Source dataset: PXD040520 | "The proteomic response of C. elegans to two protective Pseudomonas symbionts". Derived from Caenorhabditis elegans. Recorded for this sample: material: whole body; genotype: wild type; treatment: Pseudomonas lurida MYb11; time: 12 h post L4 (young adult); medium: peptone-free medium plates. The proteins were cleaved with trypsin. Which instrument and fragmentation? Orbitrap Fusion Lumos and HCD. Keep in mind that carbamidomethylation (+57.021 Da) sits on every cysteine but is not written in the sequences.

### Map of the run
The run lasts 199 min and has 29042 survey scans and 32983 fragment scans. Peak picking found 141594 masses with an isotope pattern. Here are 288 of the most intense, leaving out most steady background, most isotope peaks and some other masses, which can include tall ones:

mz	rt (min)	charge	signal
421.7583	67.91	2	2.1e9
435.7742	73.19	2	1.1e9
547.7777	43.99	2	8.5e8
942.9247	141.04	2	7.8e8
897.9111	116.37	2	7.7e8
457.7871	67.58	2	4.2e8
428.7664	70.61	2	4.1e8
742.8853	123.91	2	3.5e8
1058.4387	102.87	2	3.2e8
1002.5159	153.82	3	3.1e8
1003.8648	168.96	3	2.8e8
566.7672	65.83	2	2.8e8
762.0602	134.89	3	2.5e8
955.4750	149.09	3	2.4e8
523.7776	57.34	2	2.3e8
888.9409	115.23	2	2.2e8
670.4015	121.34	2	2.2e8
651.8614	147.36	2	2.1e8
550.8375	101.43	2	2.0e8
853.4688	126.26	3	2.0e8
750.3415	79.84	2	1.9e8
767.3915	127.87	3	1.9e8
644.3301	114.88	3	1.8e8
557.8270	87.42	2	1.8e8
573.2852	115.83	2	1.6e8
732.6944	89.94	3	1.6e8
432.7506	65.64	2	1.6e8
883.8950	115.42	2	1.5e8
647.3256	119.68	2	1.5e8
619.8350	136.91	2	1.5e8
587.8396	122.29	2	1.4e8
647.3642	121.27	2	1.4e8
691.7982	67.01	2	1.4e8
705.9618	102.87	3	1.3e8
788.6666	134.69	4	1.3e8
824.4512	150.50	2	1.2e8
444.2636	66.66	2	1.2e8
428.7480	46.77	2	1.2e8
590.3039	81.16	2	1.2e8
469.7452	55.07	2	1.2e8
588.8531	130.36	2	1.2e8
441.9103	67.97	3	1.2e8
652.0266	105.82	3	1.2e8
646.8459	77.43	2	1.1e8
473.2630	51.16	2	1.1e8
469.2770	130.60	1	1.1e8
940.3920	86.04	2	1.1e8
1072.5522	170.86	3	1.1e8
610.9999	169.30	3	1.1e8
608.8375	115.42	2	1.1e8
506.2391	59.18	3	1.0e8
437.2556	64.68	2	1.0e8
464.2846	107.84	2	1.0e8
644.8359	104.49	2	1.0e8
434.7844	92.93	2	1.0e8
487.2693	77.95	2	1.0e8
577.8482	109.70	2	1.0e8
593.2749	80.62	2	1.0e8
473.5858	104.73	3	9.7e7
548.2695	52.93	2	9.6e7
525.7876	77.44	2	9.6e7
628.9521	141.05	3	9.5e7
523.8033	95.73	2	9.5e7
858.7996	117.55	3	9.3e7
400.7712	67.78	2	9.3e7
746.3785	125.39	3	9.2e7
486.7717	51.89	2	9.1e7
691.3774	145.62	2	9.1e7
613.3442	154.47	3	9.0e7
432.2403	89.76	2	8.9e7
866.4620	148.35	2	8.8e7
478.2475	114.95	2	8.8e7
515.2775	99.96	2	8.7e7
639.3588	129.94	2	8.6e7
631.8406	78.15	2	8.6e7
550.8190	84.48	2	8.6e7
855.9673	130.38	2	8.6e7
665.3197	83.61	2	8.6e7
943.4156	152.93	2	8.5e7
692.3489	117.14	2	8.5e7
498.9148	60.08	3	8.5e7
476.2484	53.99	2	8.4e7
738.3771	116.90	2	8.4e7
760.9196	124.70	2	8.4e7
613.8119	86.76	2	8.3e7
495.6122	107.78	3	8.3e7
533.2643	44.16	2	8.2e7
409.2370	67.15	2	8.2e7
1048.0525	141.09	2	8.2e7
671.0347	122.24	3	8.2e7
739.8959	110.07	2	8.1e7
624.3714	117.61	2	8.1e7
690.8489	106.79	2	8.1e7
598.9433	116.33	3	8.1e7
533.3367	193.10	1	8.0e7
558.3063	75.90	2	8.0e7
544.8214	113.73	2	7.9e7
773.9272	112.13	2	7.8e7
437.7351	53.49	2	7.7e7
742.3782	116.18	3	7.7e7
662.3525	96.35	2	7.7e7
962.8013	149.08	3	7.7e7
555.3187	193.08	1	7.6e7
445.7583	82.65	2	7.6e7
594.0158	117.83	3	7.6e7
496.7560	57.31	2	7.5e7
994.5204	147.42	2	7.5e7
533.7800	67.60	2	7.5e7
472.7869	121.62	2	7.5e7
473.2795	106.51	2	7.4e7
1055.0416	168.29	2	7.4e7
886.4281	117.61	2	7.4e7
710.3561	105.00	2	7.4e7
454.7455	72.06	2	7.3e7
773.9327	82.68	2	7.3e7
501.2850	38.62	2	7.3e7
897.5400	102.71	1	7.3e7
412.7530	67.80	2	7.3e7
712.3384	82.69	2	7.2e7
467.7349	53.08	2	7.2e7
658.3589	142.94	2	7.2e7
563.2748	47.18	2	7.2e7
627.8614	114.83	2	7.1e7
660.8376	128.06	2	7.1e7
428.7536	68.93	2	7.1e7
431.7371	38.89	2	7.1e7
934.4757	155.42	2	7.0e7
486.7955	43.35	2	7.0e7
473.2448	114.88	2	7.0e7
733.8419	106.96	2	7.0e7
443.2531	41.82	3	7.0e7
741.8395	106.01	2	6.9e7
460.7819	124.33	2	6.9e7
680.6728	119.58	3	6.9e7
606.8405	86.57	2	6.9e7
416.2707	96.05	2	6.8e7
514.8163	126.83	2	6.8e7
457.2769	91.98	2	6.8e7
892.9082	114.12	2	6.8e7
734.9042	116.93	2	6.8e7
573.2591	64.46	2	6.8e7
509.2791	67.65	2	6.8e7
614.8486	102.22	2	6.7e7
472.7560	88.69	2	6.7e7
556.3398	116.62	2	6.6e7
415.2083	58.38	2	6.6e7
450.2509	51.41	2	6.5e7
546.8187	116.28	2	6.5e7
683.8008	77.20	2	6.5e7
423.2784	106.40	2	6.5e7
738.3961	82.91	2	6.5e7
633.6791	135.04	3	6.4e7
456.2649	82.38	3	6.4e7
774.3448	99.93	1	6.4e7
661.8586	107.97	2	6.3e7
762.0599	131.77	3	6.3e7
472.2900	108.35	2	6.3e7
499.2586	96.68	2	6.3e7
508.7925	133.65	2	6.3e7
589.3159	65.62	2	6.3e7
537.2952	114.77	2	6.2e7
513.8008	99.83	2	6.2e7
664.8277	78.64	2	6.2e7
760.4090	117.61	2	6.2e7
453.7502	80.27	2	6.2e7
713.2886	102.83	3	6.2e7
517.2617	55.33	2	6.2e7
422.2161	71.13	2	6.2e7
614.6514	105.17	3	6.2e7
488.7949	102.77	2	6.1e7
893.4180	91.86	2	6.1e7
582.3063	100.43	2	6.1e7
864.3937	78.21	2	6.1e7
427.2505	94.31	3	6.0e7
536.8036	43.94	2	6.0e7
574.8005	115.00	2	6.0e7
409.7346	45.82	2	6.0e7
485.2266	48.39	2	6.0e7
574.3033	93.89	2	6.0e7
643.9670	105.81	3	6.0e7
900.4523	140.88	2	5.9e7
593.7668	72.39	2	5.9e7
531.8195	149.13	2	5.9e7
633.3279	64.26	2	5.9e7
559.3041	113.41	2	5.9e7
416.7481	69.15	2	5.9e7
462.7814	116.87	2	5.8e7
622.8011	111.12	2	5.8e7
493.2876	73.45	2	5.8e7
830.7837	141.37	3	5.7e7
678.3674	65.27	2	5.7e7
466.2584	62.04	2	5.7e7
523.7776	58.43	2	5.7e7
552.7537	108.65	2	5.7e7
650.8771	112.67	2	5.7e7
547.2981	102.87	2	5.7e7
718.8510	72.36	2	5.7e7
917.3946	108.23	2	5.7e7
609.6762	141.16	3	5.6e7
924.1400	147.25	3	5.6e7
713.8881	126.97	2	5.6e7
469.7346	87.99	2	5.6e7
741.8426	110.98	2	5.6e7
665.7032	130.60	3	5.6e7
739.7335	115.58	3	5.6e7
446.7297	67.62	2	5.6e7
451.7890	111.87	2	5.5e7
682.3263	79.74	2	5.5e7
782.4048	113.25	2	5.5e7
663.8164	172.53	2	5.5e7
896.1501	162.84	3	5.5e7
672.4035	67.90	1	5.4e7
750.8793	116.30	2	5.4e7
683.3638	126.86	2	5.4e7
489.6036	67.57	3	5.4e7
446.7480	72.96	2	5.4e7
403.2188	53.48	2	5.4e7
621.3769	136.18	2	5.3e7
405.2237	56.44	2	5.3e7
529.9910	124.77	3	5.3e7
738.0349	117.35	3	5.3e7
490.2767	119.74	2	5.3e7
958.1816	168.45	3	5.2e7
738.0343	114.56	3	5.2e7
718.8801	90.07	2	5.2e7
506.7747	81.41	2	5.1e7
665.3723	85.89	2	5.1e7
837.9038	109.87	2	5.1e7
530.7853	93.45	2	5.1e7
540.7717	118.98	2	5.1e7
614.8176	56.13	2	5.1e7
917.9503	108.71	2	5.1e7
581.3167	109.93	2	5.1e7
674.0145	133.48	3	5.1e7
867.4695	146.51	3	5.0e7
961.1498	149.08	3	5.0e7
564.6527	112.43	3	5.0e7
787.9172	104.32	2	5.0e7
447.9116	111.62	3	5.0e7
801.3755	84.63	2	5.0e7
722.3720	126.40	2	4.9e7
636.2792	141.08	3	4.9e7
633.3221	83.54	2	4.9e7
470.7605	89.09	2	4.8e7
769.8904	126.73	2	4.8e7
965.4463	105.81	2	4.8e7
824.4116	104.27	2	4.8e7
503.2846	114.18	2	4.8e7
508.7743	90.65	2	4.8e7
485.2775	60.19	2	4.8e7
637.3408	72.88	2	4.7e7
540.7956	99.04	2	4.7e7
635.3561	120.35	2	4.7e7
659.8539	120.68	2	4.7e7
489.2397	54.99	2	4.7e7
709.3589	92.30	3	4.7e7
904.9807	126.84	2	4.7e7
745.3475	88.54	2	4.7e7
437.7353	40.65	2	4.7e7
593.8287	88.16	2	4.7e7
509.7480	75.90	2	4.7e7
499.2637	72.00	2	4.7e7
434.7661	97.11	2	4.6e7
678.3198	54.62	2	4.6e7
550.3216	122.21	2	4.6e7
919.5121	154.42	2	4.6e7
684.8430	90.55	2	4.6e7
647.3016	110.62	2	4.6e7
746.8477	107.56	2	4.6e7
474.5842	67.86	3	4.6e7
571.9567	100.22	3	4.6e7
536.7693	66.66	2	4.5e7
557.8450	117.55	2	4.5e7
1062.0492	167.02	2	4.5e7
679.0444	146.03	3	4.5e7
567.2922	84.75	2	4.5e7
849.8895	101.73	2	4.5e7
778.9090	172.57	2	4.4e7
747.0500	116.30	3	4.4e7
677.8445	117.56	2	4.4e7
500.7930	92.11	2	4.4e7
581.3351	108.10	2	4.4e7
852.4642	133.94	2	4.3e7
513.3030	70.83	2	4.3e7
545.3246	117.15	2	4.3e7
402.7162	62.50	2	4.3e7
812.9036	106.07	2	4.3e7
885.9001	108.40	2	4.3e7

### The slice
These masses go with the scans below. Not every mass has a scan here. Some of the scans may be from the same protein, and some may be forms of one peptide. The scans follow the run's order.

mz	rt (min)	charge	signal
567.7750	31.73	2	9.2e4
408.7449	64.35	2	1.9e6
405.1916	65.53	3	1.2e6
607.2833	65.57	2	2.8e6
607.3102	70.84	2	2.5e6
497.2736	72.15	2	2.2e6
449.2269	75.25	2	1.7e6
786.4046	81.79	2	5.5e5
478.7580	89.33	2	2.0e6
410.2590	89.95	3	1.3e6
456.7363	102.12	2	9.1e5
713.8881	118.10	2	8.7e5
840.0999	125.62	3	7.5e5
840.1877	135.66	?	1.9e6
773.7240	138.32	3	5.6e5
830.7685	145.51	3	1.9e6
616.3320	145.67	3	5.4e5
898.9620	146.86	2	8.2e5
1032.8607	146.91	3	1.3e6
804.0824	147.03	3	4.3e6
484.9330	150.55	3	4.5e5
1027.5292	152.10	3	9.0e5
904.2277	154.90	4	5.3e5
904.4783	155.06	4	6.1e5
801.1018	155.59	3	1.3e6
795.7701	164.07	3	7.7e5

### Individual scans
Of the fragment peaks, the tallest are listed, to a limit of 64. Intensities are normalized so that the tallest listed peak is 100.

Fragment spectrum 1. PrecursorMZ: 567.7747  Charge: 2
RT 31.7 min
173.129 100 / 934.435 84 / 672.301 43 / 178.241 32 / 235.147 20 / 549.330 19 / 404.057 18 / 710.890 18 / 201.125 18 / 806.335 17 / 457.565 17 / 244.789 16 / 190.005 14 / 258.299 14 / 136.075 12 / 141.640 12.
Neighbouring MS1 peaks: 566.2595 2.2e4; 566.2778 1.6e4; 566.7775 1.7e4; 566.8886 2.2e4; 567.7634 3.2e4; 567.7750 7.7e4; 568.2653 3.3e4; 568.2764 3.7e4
Potential peptides:
1) TVYVDDGTHK [weak]
Marked peaks: a2 = 173.129, y8 = 934.435, y6 = 672.301, b2 = 201.125, Imm-Y = 136.075

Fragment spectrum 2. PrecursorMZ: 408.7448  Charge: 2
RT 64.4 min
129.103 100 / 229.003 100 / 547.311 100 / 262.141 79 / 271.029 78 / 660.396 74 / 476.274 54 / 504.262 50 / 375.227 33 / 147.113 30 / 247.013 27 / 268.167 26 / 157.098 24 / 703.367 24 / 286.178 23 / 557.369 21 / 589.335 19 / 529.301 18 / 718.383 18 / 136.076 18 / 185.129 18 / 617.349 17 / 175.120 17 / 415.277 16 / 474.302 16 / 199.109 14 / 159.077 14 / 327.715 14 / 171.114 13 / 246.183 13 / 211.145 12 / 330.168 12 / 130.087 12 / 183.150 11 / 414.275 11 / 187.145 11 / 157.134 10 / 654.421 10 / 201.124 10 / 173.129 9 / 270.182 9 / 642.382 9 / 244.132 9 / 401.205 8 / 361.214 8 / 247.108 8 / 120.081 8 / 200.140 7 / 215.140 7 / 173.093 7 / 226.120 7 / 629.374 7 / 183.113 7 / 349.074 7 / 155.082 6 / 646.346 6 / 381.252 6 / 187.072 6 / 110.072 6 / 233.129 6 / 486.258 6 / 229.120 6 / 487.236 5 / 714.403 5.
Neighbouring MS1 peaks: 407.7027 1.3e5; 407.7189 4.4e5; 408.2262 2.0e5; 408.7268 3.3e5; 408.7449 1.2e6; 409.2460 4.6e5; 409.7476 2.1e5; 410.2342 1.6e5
Potential peptides:
1) GVIATIDK [very strong]
Marked peaks: a2 = 129.103, y5 = 547.311, y2 = 262.141, y6 = 660.396, y4 = 476.274, y3 = 375.227, y1 = 147.113, internal IAT-H2O = 268.167, b2 = 157.098, internal IAT = 286.178, y5-H2O = 529.301, internal IA = 185.129, internal TID = 330.168, y1-NH3 = 130.087, internal TI-CO = 187.145, internal IA-CO = 157.134, internal ID-CO = 201.124, b3 = 270.182, y6-H2O = 642.382, y2-H2O = 244.132, internal ATID = 401.205, internal TI = 215.140, internal AT = 173.093, internal AT-H2O = 155.082, internal ID = 229.120

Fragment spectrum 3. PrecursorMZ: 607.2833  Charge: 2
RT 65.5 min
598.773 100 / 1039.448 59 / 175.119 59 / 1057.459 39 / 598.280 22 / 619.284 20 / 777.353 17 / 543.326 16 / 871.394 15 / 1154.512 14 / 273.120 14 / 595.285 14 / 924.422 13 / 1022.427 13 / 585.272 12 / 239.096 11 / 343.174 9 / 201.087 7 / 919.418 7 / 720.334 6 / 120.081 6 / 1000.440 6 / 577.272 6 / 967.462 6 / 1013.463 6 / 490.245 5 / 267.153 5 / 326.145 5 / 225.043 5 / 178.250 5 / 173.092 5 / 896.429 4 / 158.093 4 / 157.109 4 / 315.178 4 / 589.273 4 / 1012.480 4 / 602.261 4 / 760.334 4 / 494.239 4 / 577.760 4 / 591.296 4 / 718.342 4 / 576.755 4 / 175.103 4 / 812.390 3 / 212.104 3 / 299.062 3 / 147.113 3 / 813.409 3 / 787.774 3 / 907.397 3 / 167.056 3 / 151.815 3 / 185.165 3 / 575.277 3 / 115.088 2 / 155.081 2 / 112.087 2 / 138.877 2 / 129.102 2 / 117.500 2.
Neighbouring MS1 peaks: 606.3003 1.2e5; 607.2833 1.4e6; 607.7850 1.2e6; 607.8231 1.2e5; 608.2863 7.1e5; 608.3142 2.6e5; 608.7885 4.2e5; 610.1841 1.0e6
Potential peptides:
1) RGEFETGFDR [very strong]
Marked peaks: p-NH3 2+ = 598.773, b9 = 1039.448, y1 = 175.119, y9 = 1057.459, p-H2O 2+ = 598.280, b5 = 619.284, b7 = 777.353, y7 = 871.394, y2-NH3 = 273.120, y5 = 595.285, b8 = 924.422, b9-NH3 = 1022.427, b3 = 343.174, b6 = 720.334, Imm-F = 120.081, y8 = 1000.440, y5-H2O = 577.272, b4 = 490.245, b3-NH3 = 326.145, a8 = 896.429, y1-NH3 = 158.093, y1-H2O = 157.109, a3 = 315.178, b5-NH3 = 602.261, b7-NH3 = 760.334, y4 = 494.239, b8-NH3 = 907.397, Imm-R-NH3 = 112.087

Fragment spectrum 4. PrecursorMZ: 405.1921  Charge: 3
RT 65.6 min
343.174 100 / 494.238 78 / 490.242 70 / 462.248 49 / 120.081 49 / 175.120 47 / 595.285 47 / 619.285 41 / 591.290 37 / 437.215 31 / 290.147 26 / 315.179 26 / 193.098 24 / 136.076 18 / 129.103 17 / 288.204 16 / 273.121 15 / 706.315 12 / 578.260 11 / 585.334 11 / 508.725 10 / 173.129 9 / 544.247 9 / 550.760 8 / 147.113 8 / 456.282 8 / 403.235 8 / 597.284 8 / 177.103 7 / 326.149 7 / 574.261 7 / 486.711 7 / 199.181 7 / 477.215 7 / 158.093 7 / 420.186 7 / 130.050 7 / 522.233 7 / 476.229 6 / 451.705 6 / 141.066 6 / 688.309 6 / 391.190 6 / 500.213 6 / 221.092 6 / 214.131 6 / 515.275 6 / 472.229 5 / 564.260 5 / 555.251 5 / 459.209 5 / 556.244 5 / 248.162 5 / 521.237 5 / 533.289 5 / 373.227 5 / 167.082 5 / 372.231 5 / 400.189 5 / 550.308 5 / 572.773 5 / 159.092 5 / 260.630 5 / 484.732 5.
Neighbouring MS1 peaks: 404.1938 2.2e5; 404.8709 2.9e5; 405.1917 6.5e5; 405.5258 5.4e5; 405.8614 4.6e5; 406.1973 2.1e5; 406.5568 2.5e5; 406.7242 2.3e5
Same neutral mass as scan 3, in a different charge state and at about the same time. Shared peaks include scan 3's b3, b4, b5, y1, y4 and y5.
Potential peptides:
1) RGEFETGFDR [very strong]
Marked peaks: b3 = 343.174, y4 = 494.238, b4 = 490.242, a4 = 462.248, Imm-F = 120.081, y1 = 175.120, y5 = 595.285, b5 = 619.285, a5 = 591.290, y3 = 437.215, y2 = 290.147, a3 = 315.179, y2-NH3 = 273.121, y6-H2O = 706.315, y5-NH3 = 578.260, b3-NH3 = 326.149, y4-NH3 = 477.215, y1-NH3 = 158.093, y3-NH3 = 420.186, y4-H2O = 476.229, b2 = 214.131, b4-H2O = 472.229

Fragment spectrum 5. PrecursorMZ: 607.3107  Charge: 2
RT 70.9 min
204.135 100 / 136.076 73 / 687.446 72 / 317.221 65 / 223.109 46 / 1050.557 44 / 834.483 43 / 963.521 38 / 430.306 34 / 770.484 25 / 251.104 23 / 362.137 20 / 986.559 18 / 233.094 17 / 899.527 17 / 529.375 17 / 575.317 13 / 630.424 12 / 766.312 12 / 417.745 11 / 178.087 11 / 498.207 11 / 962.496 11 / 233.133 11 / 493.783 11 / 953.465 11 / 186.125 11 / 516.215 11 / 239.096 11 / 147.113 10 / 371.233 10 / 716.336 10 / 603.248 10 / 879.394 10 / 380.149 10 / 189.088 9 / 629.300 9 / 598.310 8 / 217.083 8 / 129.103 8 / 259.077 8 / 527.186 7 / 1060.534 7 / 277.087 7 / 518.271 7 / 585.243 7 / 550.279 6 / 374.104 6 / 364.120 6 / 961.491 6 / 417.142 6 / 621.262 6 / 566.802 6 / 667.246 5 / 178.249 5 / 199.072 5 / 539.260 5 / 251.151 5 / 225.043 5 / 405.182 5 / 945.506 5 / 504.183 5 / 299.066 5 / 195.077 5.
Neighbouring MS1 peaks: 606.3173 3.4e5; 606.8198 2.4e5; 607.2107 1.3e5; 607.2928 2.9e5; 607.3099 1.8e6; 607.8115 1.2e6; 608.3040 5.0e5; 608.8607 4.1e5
Potential peptides:
1) YSEM[Oxidation]GTVIIGK [very strong]
Marked peaks: y2 = 204.135, Imm-Y = 136.076, y7 = 687.446, y3 = 317.221, a2 = 223.109, y10 = 1050.557, y8 = 834.483, y9 = 963.521, y4 = 430.306, y8-CH4SO = 770.484, b2 = 251.104, b3-H2O = 362.137, y10-CH4SO = 986.559, b2-H2O = 233.094, y9-CH4SO = 899.527, y5 = 529.375, p-CH4SO 2+ = 575.317, y6 = 630.424, b7-H2O = 766.312, y8 2+ = 417.745, y2-H2O = 186.125, y1 = 147.113, internal GTVI = 371.233, b8-H2O = 879.394, b3 = 380.149, internal SE-CO = 189.088, p-H2O 2+ = 598.310, internal SE = 217.083, y1-H2O = 129.103, internal EM[Oxidation]-H2O = 259.077, b4 = 527.186, internal EM[Oxidation] = 277.087, internal SEM[Oxidation] = 364.120, b6-H2O = 667.246, internal SE-H2O = 199.072, internal M[Oxidation]GTV = 405.182, y9-H2O = 945.506

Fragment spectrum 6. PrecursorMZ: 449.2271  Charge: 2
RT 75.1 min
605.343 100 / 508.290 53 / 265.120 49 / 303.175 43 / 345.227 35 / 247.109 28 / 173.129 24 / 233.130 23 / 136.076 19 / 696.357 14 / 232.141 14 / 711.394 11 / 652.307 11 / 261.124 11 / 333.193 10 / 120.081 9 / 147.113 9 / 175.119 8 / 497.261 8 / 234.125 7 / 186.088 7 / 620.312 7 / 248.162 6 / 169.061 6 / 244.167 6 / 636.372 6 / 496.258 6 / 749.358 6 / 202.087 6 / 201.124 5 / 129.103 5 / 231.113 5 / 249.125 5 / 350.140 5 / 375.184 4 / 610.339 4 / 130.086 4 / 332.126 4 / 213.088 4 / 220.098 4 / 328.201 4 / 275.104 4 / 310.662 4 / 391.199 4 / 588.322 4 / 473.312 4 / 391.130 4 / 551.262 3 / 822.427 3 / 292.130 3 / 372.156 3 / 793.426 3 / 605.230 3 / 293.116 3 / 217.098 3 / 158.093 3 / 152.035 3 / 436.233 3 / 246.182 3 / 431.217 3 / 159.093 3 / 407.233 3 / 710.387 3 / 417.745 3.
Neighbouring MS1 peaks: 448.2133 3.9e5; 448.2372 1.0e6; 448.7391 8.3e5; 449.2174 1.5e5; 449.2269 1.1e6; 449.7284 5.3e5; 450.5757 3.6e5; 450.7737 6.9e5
Potential peptides:
1) EYPYLGR [very strong]
Marked peaks: y5 = 605.343, y4 = 508.290, a2 = 265.120, y5 2+ = 303.175, y3 = 345.227, internal YP-CO = 233.130, Imm-Y = 136.076, y2 = 232.141, internal YP = 261.124, y1 = 175.119, y3-NH3 = 328.201, b2-H2O = 275.104, y5-NH3 = 588.322, b3-H2O = 372.156, b2 = 293.116, y1-NH3 = 158.093

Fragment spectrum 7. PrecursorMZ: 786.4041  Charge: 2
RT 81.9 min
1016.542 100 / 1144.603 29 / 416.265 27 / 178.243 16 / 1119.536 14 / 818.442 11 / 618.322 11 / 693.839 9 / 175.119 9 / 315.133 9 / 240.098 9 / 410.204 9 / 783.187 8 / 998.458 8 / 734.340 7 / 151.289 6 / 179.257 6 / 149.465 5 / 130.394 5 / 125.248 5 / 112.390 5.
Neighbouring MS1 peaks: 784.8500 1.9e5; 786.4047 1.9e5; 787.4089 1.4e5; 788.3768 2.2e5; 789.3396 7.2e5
Potential peptides:
1) LGEQGAPTSISN[Deamidated]QLR [strong]
Marked peaks: y9 = 1016.542, y11 = 1144.603, y3 = 416.265, y7 = 818.442, y5 = 618.322, y1 = 175.119, internal GEQ = 315.133, b4-H2O = 410.204

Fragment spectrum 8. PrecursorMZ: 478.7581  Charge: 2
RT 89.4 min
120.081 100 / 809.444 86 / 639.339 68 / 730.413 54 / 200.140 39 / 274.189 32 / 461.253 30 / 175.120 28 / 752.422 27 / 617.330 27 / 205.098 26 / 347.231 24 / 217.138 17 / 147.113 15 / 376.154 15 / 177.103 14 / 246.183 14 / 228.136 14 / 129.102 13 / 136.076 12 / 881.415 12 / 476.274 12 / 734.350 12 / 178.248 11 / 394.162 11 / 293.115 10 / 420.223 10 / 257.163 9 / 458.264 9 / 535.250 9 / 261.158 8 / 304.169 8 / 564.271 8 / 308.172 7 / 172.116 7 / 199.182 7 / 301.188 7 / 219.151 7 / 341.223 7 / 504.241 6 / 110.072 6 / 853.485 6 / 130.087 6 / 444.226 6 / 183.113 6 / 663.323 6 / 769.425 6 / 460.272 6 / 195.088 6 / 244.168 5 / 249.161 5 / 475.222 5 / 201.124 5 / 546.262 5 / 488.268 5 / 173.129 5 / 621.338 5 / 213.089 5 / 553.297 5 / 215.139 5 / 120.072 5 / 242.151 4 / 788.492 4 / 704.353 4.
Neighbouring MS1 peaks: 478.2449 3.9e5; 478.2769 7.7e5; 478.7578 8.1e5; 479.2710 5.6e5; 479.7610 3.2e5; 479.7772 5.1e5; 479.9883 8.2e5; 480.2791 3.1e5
Potential peptides:
1) FGIYETVK [very strong]
Marked peaks: Imm-F = 120.081, y7 = 809.444, y5 = 639.339, y6 = 752.422, b2 = 205.098, y3 = 347.231, y1 = 147.113, internal YET-H2O = 376.154, a2 = 177.103, y2 = 246.183, y1-H2O = 129.102, Imm-Y = 136.076, y4 = 476.274, internal YET = 394.162, internal YE = 293.115, y4-H2O = 458.264, y1-NH3 = 130.087, internal TV-H2O = 183.113, internal TV = 201.124, internal TV-CO = 173.129

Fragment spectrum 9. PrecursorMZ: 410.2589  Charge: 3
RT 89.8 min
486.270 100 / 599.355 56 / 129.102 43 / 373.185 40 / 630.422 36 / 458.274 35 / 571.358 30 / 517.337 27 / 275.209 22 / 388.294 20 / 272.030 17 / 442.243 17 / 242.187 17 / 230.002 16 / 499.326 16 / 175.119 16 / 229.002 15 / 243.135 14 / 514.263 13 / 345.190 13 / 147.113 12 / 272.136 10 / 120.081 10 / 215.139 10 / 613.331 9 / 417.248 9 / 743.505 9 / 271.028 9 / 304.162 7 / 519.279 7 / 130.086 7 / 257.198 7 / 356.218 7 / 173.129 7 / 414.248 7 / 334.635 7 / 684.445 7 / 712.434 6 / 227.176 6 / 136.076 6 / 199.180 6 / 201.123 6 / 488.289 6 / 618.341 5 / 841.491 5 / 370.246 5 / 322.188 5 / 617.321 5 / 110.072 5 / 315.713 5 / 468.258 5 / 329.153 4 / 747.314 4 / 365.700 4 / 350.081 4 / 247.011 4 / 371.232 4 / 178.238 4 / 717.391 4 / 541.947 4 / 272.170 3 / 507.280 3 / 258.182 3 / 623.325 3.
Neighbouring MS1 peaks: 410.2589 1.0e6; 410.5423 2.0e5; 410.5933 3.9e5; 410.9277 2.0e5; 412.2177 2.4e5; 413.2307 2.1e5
Potential peptides:
1) SERLLLKELK [moderate]
2) SELRLLKELK [very weak]
The order of two neighbouring residues is in doubt.
Marked peaks for the leading candidate: b4 = 486.270, b5 = 599.355, y1-H2O = 129.102, b3 = 373.185, y5 = 630.422, a4 = 458.274, a5 = 571.358, y4 = 517.337, y2-H2O = 242.187, y4-H2O = 499.326, internal EL = 243.135, a3 = 345.190, y1 = 147.113, internal EL-CO = 215.139, y6 = 743.505, y1-NH3 = 130.086, a6 = 684.445, b6 = 712.434, internal LL = 227.176, internal LL-CO = 199.180, y5 2+ = 315.713, b4-H2O = 468.258, y3-H2O = 371.232

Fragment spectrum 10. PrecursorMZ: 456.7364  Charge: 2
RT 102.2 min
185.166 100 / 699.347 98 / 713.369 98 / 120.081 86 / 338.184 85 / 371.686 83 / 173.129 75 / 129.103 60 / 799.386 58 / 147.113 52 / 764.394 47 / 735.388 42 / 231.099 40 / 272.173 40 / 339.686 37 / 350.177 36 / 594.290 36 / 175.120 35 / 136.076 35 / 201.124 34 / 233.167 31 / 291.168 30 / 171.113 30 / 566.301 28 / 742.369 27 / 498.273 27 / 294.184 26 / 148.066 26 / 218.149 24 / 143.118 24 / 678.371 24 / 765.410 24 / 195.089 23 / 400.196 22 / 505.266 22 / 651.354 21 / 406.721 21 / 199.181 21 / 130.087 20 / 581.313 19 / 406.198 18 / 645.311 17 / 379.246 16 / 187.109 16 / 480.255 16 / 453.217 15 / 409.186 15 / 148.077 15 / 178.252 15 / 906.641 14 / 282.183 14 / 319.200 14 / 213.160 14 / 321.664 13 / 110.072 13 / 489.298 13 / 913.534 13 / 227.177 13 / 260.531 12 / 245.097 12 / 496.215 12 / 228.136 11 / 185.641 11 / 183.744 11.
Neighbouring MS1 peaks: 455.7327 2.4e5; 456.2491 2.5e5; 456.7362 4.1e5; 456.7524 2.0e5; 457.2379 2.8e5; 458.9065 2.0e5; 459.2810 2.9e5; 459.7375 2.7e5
Potential peptides:
1) LGPM[Oxidation]GFFK [very strong]
Marked peaks: Imm-F = 120.081, y6 2+ = 371.686, y1-H2O = 129.103, y7 = 799.386, y1 = 147.113, y7-CH4SO = 735.388, y6-CH4SO 2+ = 339.686, b2 = 171.113, y6 = 742.369, y4 = 498.273, y2 = 294.184, a2 = 143.118, y6-CH4SO = 678.371, y7 2+ = 400.196, y1-NH3 = 130.087, y5-CH4SO = 581.313, y5 = 645.311

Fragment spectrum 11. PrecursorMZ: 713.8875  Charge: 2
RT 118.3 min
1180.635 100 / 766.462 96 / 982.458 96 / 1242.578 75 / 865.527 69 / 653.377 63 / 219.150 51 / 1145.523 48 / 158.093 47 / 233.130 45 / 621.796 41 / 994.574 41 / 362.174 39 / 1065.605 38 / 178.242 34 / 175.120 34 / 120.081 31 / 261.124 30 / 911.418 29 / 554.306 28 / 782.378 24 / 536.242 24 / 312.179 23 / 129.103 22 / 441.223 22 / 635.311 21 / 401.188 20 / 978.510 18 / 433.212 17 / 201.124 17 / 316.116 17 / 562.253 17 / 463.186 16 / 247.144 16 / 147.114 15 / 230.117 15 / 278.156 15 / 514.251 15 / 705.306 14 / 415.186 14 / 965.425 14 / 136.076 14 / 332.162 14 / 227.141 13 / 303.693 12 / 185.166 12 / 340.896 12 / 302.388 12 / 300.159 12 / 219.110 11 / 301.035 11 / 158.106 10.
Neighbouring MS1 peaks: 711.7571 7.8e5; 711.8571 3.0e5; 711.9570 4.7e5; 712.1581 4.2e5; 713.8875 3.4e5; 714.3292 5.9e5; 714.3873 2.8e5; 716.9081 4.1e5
Potential peptides:
1) VFDAEVLVLEHR [very strong]
Marked peaks: y10 = 1180.635, y6 = 766.462, y7 = 865.527, y5 = 653.377, a2 = 219.150, y1-NH3 = 158.093, y8 = 994.574, b3 = 362.174, y9 = 1065.605, y1 = 175.120, Imm-F = 120.081, y4 = 554.306, y2 = 312.179, y3 = 441.223, b4 = 433.212, internal DAE = 316.116, b5 = 562.253, internal FDAE = 463.186, b2 = 247.144, internal DAEV = 415.186, internal AEV = 300.159
Another precursor seems to contribute: NAPYAEFVEEMK [z=2] - y1 = 147.114, y2 = 278.156, y4 = 536.242, y5 = 635.311, y6 = 782.378, y7 = 911.418, y8 = 982.458, y9 = 1145.523, y10 = 1242.578

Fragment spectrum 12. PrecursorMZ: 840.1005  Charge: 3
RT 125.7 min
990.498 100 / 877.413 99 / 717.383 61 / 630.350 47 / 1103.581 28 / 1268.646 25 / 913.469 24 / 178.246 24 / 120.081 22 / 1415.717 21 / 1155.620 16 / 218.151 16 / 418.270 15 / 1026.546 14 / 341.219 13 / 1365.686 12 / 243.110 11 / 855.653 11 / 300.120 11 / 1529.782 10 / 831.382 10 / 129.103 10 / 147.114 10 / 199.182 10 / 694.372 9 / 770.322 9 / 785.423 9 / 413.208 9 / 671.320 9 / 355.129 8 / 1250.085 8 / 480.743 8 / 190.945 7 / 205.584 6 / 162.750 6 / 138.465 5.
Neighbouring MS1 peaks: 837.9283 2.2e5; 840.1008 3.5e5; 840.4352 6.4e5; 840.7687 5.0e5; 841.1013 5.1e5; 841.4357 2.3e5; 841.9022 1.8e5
Potential peptides:
1) LKGIEENELQGGFIICSPDSLAK [very strong]
Marked peaks: y9 = 990.498, y8 = 877.413, y7 = 717.383, y6 = 630.350, y10 = 1103.581, b12 = 1268.646, b8 = 913.469, Imm-F = 120.081, b13 = 1415.717, y2 = 218.151, y4 = 418.270, b9 = 1026.546, internal QGG = 243.110, internal SPD = 300.120, y1-H2O = 129.103, y1 = 147.114, internal PDSL = 413.208

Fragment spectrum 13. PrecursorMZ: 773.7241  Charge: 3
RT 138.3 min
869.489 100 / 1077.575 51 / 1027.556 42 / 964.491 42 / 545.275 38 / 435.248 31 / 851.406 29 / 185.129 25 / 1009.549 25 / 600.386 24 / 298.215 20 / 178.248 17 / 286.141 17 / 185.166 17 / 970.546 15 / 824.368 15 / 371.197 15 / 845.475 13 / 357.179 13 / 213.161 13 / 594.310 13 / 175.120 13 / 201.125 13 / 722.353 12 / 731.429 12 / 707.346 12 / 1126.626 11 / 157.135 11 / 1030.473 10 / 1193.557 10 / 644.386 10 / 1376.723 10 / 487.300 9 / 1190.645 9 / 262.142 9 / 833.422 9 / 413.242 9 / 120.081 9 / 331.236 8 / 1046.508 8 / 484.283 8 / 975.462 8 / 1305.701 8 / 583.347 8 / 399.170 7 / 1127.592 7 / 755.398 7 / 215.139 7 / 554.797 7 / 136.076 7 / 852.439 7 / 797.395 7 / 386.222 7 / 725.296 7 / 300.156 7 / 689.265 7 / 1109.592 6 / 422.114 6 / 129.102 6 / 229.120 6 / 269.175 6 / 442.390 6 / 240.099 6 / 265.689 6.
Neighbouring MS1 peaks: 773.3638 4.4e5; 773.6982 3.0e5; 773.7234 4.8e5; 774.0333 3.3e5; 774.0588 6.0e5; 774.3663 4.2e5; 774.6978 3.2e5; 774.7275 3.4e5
Potential peptides:
1) ALLAGFAGACGGM[Oxidation]VGTPGDLVNVR [strong]
Marked peaks: y8 = 869.489, y10 = 1027.556, y8 2+ = 435.248, b2 = 185.129, y10-H2O = 1009.549, y5 = 600.386, b3 = 298.215, internal GDL = 286.141, internal LV-CO = 185.166, y9 = 970.546, internal LV = 213.161, y1 = 175.120, internal DL-CO = 201.125, y11 = 1126.626, a2 = 157.135, b13 = 1193.557, b7 = 644.386, y4 = 487.300, Imm-F = 120.081, b12 = 1046.508, y11-NH3 = 1109.592, internal DL = 229.120

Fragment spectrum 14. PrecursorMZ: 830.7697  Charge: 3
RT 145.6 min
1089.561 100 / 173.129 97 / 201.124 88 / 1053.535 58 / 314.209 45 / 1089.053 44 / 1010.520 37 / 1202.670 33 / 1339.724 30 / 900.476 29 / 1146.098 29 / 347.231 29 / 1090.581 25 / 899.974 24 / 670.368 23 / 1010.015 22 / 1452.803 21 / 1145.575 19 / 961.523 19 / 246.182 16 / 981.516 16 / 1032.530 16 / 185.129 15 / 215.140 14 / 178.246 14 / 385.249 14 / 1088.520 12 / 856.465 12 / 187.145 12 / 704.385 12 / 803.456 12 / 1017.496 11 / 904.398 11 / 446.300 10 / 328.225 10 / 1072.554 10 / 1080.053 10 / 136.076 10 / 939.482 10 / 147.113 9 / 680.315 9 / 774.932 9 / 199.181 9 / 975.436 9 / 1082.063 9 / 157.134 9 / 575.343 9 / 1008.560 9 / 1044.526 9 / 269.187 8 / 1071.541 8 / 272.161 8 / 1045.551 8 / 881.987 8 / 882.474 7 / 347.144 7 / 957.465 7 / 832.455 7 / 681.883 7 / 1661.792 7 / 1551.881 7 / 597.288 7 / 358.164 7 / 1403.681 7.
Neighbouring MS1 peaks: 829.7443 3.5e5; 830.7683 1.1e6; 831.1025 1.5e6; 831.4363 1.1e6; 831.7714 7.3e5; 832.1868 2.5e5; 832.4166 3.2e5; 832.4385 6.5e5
Potential peptides:
1) SIIASGYSCVLHIQSAVEEVTVK [very strong]
Marked peaks: y20 2+ isotope = 1089.561, a2 = 173.129, b2 = 201.124, y19 2+ = 1053.535, b3 = 314.209, y20 2+ = 1089.053, y18 2+ isotope = 1010.520, y11 = 1202.670, y12 = 1339.724, y16 2+ isotope = 900.476, y3 = 347.231, y16 2+ = 899.974, y12 2+ = 670.368, y18 2+ = 1010.015, y13 = 1452.803, y9 = 961.523, y2 = 246.182, y17 2+ = 981.516, internal IA = 185.129, y4-NH3 2+ = 215.140, b4 = 385.249, y15 2+ = 856.465, y6 = 704.385, y7 = 803.456, y4 = 446.300, b20 2+ = 1072.554, y20-H2O 2+ = 1080.053, Imm-Y = 136.076, y1 = 147.113, internal IA-CO = 157.134, y5 = 575.343, y19-H2O 2+ = 1044.526, internal IAS = 272.161, y14 = 1551.881, internal VEE = 358.164

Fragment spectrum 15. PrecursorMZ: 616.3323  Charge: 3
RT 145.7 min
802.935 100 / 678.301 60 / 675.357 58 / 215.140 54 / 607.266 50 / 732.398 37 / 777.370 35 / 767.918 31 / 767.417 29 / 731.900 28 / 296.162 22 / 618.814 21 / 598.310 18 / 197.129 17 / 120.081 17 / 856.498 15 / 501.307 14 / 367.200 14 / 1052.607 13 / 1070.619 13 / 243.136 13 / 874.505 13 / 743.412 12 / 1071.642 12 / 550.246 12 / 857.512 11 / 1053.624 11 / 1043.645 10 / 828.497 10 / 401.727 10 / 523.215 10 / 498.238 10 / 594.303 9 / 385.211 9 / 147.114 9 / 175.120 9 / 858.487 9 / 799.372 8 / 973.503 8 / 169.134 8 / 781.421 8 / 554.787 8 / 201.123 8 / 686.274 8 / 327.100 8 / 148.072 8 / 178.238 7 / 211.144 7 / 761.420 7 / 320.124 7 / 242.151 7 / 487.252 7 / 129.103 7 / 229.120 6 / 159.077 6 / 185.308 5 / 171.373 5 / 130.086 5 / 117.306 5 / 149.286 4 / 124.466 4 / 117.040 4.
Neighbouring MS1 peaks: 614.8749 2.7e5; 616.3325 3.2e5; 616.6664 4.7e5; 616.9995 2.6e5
Potential peptides: no confident match

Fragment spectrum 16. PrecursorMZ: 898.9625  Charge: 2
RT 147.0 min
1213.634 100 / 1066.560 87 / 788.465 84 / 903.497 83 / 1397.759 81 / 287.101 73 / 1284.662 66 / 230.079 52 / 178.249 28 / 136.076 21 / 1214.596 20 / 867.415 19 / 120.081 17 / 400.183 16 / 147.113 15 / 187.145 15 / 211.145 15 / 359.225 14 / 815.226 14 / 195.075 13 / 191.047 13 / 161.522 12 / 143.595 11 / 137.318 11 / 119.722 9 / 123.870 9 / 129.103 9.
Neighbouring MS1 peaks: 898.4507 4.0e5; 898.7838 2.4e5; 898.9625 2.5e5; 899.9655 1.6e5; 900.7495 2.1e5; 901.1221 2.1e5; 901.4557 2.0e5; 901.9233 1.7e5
Potential peptides:
1) NDGILAFYN[Deamidated]GVSASVLR [very strong]
Marked peaks: y11 = 1213.634, y10 = 1066.560, y8 = 788.465, y9 = 903.497, y13 = 1397.759, b3 = 287.101, y12 = 1284.662, b2 = 230.079, Imm-Y = 136.076, Imm-F = 120.081, b4 = 400.183

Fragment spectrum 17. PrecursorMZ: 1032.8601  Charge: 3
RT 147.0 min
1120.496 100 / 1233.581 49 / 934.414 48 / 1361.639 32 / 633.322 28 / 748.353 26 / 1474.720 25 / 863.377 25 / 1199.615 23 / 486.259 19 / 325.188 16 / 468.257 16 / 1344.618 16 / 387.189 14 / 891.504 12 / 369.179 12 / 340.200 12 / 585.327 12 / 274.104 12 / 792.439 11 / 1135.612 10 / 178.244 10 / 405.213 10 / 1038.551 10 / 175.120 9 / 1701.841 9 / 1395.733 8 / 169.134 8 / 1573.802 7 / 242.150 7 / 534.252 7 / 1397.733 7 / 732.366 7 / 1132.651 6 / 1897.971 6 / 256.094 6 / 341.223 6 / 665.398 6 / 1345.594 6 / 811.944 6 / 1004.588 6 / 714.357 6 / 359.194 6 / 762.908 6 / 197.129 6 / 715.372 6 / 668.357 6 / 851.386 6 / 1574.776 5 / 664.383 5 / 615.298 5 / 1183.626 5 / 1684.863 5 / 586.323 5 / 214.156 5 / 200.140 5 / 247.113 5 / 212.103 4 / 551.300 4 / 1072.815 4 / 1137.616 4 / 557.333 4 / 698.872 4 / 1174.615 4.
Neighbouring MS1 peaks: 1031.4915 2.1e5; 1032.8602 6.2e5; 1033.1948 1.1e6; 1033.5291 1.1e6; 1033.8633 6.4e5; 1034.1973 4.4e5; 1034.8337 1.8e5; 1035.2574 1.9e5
Potential peptides:
1) GDTLVVM[Oxidation]PNKQPVQVLQIWADDVETER [very strong]
Marked peaks: y9 = 1120.496, y10 = 1233.581, y8 = 934.414, y11 = 1361.639, y5 = 633.322, y6 = 748.353, y12 = 1474.720, y7 = 863.377, b11 = 1199.615, b5 = 486.259, internal QPV = 325.188, internal PNKQ = 468.257, y11-NH3 = 1344.618, b4 = 387.189, b4-H2O = 369.179, internal PNK = 340.200, b6 = 585.327, b3 = 274.104, b11-CH4SO = 1135.612, y3 = 405.213, y1 = 175.120, y14 = 1701.841, b13 = 1395.733, internal PV-CO = 169.134, y13 = 1573.802, internal LQ = 242.150, y4 = 534.252, b7 = 732.366, y16 = 1897.971, b3-H2O = 256.094, internal PVQVLQ = 665.398, b15 2+ = 811.944, b7-H2O = 714.357, a4 = 359.194, internal PV = 197.129, internal PNKQPV = 664.383, internal LQ-CO = 214.156, internal VM[Oxidation] = 247.113, internal PN = 212.103, a6 = 557.333

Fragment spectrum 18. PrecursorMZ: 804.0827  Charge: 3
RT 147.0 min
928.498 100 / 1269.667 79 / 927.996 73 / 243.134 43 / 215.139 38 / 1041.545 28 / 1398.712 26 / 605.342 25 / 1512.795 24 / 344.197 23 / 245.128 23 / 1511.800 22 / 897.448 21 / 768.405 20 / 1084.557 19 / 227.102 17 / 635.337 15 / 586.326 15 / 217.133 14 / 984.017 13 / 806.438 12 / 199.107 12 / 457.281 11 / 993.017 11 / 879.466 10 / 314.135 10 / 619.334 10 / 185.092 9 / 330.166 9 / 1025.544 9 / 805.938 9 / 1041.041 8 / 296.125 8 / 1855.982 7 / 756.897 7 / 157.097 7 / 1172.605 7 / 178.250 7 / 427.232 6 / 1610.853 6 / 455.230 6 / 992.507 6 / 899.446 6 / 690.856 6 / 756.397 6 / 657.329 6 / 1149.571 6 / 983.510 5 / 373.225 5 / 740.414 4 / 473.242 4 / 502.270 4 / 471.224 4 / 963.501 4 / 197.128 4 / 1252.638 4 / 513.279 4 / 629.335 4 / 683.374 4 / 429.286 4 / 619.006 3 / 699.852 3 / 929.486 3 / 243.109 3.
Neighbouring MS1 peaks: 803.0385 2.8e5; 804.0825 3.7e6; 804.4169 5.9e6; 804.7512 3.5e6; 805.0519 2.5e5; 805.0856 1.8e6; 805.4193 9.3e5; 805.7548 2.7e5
Potential peptides:
1) LESPEPFVLEPFKEYPYLGR [very strong]
Marked peaks: y15 2+ isotope = 928.498, y10 = 1269.667, y15 2+ = 927.996, b2 = 243.134, a2 = 215.139, y11 = 1398.712, y5 = 605.342, y12 isotope = 1512.795, internal PFV = 344.197, internal PF = 245.128, y12 = 1511.800, y7 = 897.448, y6 = 768.405, y18 2+ = 1084.557, internal PE = 227.102, y10 2+ = 635.337, internal PFVLE = 586.326, internal PF-CO = 217.133, y16-NH3 2+ = 984.017, y13 2+ isotope = 806.438, internal PE-CO = 199.107, internal PFVL = 457.281, y16 2+ isotope = 993.017, y14 2+ = 879.466, internal ESP = 314.135, internal SP = 185.092, b3 = 330.166, y8 = 1025.544, y13 2+ = 805.938, y17 2+ = 1041.041, internal ESP-H2O = 296.125, y12 2+ isotope = 756.897, internal SP-CO = 157.097, y9 = 1172.605, y13 = 1610.853, y16 2+ = 992.507, b8 = 899.446, y11-H2O 2+ = 690.856, y12 2+ = 756.397, y16-H2O 2+ = 983.510, internal PFK = 373.225, internal EPFV = 473.242, internal EPFK = 502.270, internal PEPF = 471.224, y10-NH3 = 1252.638, y8 2+ = 513.279, internal PEPFVL = 683.374, y11 2+ = 699.852

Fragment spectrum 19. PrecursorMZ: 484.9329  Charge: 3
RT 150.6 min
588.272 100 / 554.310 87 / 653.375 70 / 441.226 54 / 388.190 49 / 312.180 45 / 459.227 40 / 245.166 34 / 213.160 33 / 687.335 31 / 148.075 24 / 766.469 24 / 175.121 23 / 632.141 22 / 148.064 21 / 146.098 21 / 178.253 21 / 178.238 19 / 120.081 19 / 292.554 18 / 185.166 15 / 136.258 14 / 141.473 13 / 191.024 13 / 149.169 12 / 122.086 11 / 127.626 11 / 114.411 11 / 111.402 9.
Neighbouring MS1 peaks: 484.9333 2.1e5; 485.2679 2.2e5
Against scan 11, the neutral mass is about 26.02 Da heavier. Shared peaks include that scan's y1, y2, y3, y4, y5 and y6. Moved by the same mass: scan 11's b3 to 388.190, b4 to 459.227, b5 to 588.272.
Potential peptides:
1) [Delta:H(2)C(2)]-VFDAEVLVLEHR [strong]
Marked peaks: b5 = 588.272, y4 = 554.310, y5 = 653.375, y3 = 441.226, b3 = 388.190, y2 = 312.180, b4 = 459.227, a2 = 245.166, internal VL = 213.160, b6 = 687.335, y6 = 766.469, y1 = 175.121, Imm-F = 120.081, internal VL-CO = 185.166

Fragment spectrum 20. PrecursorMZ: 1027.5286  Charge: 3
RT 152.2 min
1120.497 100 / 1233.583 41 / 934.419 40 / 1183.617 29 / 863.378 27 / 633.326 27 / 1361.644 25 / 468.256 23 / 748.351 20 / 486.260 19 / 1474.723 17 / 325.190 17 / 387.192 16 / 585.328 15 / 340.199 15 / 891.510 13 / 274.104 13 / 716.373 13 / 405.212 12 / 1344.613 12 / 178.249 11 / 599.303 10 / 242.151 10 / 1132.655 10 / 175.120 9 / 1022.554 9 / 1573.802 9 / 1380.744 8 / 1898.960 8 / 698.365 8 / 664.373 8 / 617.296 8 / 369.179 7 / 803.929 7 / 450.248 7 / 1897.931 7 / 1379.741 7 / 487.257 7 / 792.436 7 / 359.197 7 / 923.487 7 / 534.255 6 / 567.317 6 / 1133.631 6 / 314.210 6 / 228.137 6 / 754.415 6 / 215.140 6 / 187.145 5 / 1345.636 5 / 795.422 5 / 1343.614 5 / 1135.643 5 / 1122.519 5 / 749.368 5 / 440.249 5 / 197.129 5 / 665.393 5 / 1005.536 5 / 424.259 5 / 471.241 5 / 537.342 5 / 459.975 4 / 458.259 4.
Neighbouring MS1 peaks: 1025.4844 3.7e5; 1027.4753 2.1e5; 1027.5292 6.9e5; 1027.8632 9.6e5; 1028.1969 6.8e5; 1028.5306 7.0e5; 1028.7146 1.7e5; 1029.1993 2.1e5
Relative to scan 17, this peptide measures about 15.99 Da lighter. The peaks in common include that scan's y6, y7, y8, y9, y10, y11, y12 and y13. Shifted by that mass, divided by the ion's charge: that scan's b7 to 716.373, b11 to 1183.617, b13 to 1379.741, b15 2+ to 803.929.
Potential peptides:
1) GDTLVVMPNKQPVQVLQIWADDVETER [very strong]
Marked peaks: y9 = 1120.497, y10 = 1233.583, y8 = 934.419, b11 = 1183.617, y7 = 863.378, y5 = 633.326, y11 = 1361.644, internal PNKQ = 468.256, y6 = 748.351, b5 = 486.260, y12 = 1474.723, internal QPV = 325.190, b4 = 387.192, b6 = 585.328, internal PNK = 340.199, b3 = 274.104, b7 = 716.373, y3 = 405.212, y11-NH3 = 1344.613, internal LQ = 242.151, y1 = 175.120, y13 = 1573.802, b13 isotope = 1380.744, b7-H2O = 698.365, y10 2+ = 617.296, b4-H2O = 369.179, b15 2+ = 803.929, b13 = 1379.741, a4 = 359.197, y4 = 534.255, b6-H2O = 567.317, internal TLV = 314.210, internal VQ = 228.137, b14 2+ = 754.415, internal TL = 215.140, internal TL-CO = 187.145, b8-H2O = 795.422, y11-H2O = 1343.614, internal PV = 197.129, internal PVQV = 424.259, internal MPNK = 471.241, internal PVQVL = 537.342

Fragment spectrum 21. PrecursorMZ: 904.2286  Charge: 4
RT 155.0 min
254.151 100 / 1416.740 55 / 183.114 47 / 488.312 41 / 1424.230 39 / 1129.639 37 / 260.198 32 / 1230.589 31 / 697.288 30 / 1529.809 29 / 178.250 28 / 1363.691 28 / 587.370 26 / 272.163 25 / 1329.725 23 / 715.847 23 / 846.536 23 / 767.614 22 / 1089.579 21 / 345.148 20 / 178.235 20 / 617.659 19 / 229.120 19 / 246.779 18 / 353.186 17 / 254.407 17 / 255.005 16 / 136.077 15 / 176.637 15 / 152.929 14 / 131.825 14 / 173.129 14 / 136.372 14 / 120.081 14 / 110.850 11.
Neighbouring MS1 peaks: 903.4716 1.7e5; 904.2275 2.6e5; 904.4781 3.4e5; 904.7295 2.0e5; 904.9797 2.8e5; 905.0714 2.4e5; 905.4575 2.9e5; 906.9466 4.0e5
Potential peptides:
1) LSALGNVIACNDHVAIVHAEISAETEQALVEVLK [weak]
Marked peaks: b3-H2O = 254.151, y13 = 1416.740, b2-H2O = 183.114, y4 = 488.312, y10 = 1129.639, y2 = 260.198, y28 2+ = 1529.809, y5 = 587.370, b3 = 272.163, y12 = 1329.725, internal VE = 229.120, a2 = 173.129

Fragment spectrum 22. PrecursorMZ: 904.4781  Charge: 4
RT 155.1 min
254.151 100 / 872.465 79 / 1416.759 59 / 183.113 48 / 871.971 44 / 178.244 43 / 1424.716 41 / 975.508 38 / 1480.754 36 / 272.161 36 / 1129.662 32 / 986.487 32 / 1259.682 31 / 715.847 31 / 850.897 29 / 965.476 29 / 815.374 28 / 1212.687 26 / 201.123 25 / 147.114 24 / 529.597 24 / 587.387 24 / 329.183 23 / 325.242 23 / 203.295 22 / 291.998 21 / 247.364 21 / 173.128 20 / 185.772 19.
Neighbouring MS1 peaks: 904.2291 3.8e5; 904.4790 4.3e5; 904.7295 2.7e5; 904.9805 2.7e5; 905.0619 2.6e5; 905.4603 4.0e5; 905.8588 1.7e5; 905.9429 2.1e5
Potential peptides:
1) LSALGNVIACNDHVAIVHAEISAETEQALVEVLK with an M+1 precursor [weak]
Marked peaks: b3-H2O = 254.151, y24 3+ = 872.465, y13 = 1416.759, b2-H2O = 183.113, b3 = 272.161, y10 = 1129.662, b2 = 201.123, y1 = 147.114, y5 = 587.387, internal SALG = 329.183, a2 = 173.128

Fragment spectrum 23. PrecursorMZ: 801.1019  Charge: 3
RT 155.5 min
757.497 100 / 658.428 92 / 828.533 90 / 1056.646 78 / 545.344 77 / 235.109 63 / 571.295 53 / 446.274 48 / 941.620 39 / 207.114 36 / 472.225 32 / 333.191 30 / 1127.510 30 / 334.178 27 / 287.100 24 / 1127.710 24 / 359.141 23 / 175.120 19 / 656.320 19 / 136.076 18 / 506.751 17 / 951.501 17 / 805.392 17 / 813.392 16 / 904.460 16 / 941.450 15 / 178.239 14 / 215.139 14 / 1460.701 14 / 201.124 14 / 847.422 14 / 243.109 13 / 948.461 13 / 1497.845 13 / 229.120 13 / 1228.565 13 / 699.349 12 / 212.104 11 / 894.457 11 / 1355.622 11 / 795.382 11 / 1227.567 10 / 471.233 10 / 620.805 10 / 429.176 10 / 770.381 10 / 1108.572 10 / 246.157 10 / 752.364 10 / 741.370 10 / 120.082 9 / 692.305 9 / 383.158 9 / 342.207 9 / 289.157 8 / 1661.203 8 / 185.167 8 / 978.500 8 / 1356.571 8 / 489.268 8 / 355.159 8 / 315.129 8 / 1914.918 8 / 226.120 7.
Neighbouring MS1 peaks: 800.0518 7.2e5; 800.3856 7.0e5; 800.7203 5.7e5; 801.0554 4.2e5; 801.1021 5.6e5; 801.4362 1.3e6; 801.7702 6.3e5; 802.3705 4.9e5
Potential peptides:
1) SFVPNM[Oxidation]IVGANQADLAVLVISAR [very strong]
Marked peaks: y7 = 757.497, y6 = 658.428, y8 = 828.533, y10 = 1056.646, y5 = 545.344, b2 = 235.109, internal PNM[Oxidation]IV = 571.295, y4 = 446.274, y9 = 941.620, a2 = 207.114, internal PNM[Oxidation]I = 472.225, y3 = 333.191, b3 = 334.178, internal PNM[Oxidation] = 359.141, y1 = 175.120, b7 = 805.392, b8 = 904.460, b14 = 1460.701, internal IS = 201.124, internal NQ = 243.109, y15 = 1497.845, internal DL = 229.120, internal PN = 212.104, internal NQAD = 429.176, y2 = 246.157, Imm-F = 120.082, b6 = 692.305, internal QAD = 315.129

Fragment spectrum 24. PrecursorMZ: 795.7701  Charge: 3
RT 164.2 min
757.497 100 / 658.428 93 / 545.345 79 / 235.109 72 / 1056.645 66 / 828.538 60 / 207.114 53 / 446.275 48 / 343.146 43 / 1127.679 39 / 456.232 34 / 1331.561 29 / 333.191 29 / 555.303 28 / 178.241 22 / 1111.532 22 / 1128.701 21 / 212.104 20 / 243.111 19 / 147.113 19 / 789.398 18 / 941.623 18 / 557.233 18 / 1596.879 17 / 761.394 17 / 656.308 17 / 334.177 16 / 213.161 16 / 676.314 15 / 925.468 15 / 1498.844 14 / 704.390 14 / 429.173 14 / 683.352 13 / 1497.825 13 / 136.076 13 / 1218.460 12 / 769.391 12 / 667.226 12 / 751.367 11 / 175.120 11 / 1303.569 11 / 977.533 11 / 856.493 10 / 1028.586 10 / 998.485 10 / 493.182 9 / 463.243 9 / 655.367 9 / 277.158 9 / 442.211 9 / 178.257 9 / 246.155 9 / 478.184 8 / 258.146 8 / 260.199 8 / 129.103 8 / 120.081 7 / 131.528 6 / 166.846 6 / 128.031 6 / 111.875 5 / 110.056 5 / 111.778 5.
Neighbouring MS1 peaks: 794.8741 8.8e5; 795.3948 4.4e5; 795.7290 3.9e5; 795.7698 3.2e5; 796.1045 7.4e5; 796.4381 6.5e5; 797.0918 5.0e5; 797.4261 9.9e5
Relative to scan 23, this peptide measures about 16.00 Da lighter. Recurring here: that scan's y4, y5, y6, y7, y8, y9, y10 and y15. Moved by the same mass: that scan's b6 to 676.314, b7 to 789.398.
Potential peptides:
1) SFVPNMIVGANQADLAVLVISAR [very strong]
Marked peaks: y7 = 757.497, y6 = 658.428, y5 = 545.345, b2 = 235.109, y10 = 1056.645, y8 = 828.538, a2 = 207.114, y4 = 446.275, internal PNM = 343.146, y11 = 1127.679, internal PNMI = 456.232, y3 = 333.191, internal PN = 212.104, internal NQ = 243.111, b7 = 789.398, y9 = 941.623, b3 = 334.177, internal IV = 213.161, b6 = 676.314, internal NQAD = 429.173, y15 = 1497.825, y1 = 175.120, internal VPNM = 442.211, y2 = 246.155, Imm-F = 120.081

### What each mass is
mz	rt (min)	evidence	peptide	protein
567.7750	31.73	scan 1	TVYVDDGTHK (uncertain)	erfa-3, if the peptide is right
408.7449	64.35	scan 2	GVIATIDK	erfa-3
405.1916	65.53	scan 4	RGEFETGFDR	erfa-3
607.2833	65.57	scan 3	RGEFETGFDR	erfa-3
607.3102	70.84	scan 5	YSEM[Oxidation]GTVIIGK	erfa-3
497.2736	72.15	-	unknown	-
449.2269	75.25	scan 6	EYPYLGR	erfa-3
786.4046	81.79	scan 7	LGEQGAPTSISN[Deamidated]QLR	eif-6
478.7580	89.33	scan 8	FGIYETVK	slc-25a10
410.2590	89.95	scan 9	SERLLLKELK (uncertain)	-
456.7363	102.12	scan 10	LGPM[Oxidation]GFFK	slc-25a10
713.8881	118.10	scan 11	VFDAEVLVLEHR	erfa-3
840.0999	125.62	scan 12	LKGIEENELQGGFIICSPDSLAK	erfa-3
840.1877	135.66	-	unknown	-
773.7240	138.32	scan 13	ALLAGFAGACGGM[Oxidation]VGTPGDLVNVR	slc-25a10
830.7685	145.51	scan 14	SIIASGYSCVLHIQSAVEEVTVK	erfa-3
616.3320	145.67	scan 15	unknown	-
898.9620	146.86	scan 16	NDGILAFYN[Deamidated]GVSASVLR	slc-25a10
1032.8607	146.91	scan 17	GDTLVVM[Oxidation]PNKQPVQVLQIWADDVETER	erfa-3
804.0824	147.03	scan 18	LESPEPFVLEPFKEYPYLGR	erfa-3
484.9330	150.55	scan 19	[Delta:H(2)C(2)]-VFDAEVLVLEHR	erfa-3
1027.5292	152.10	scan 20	GDTLVVMPNKQPVQVLQIWADDVETER	erfa-3
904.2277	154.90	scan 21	LSALGNVIACNDHVAIVHAEISAETEQALVEVLK (uncertain)	eif-6, if the peptide is right
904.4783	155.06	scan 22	LSALGNVIACNDHVAIVHAEISAETEQALVEVLK with an M+1 precursor (uncertain)	eif-6, if the peptide is right
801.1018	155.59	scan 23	SFVPNM[Oxidation]IVGANQADLAVLVISAR	erfa-3
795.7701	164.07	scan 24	SFVPNMIVGANQADLAVLVISAR	erfa-3

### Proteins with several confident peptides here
- Scans 2, 3, 4, 5, 6, 11, 12, 14, 17, 18, 19, 20, 23 and 24: 10 peptides of Tr-type G domain-containing protein (erfa-3, O45622). These scans cover residues 199-231, 348-358, 367-393, 404-426, 430-472 and 493-512 of its 532 residues. Scan 1 may belong here too.
- Scans 8, 10, 13 and 16: 4 peptides of Mitochondrial dicarboxylate carrier (slc-25a10, G5EE96). These scans cover residues 56-72, 81-88, 103-126 and 248-255 of its 290 residues.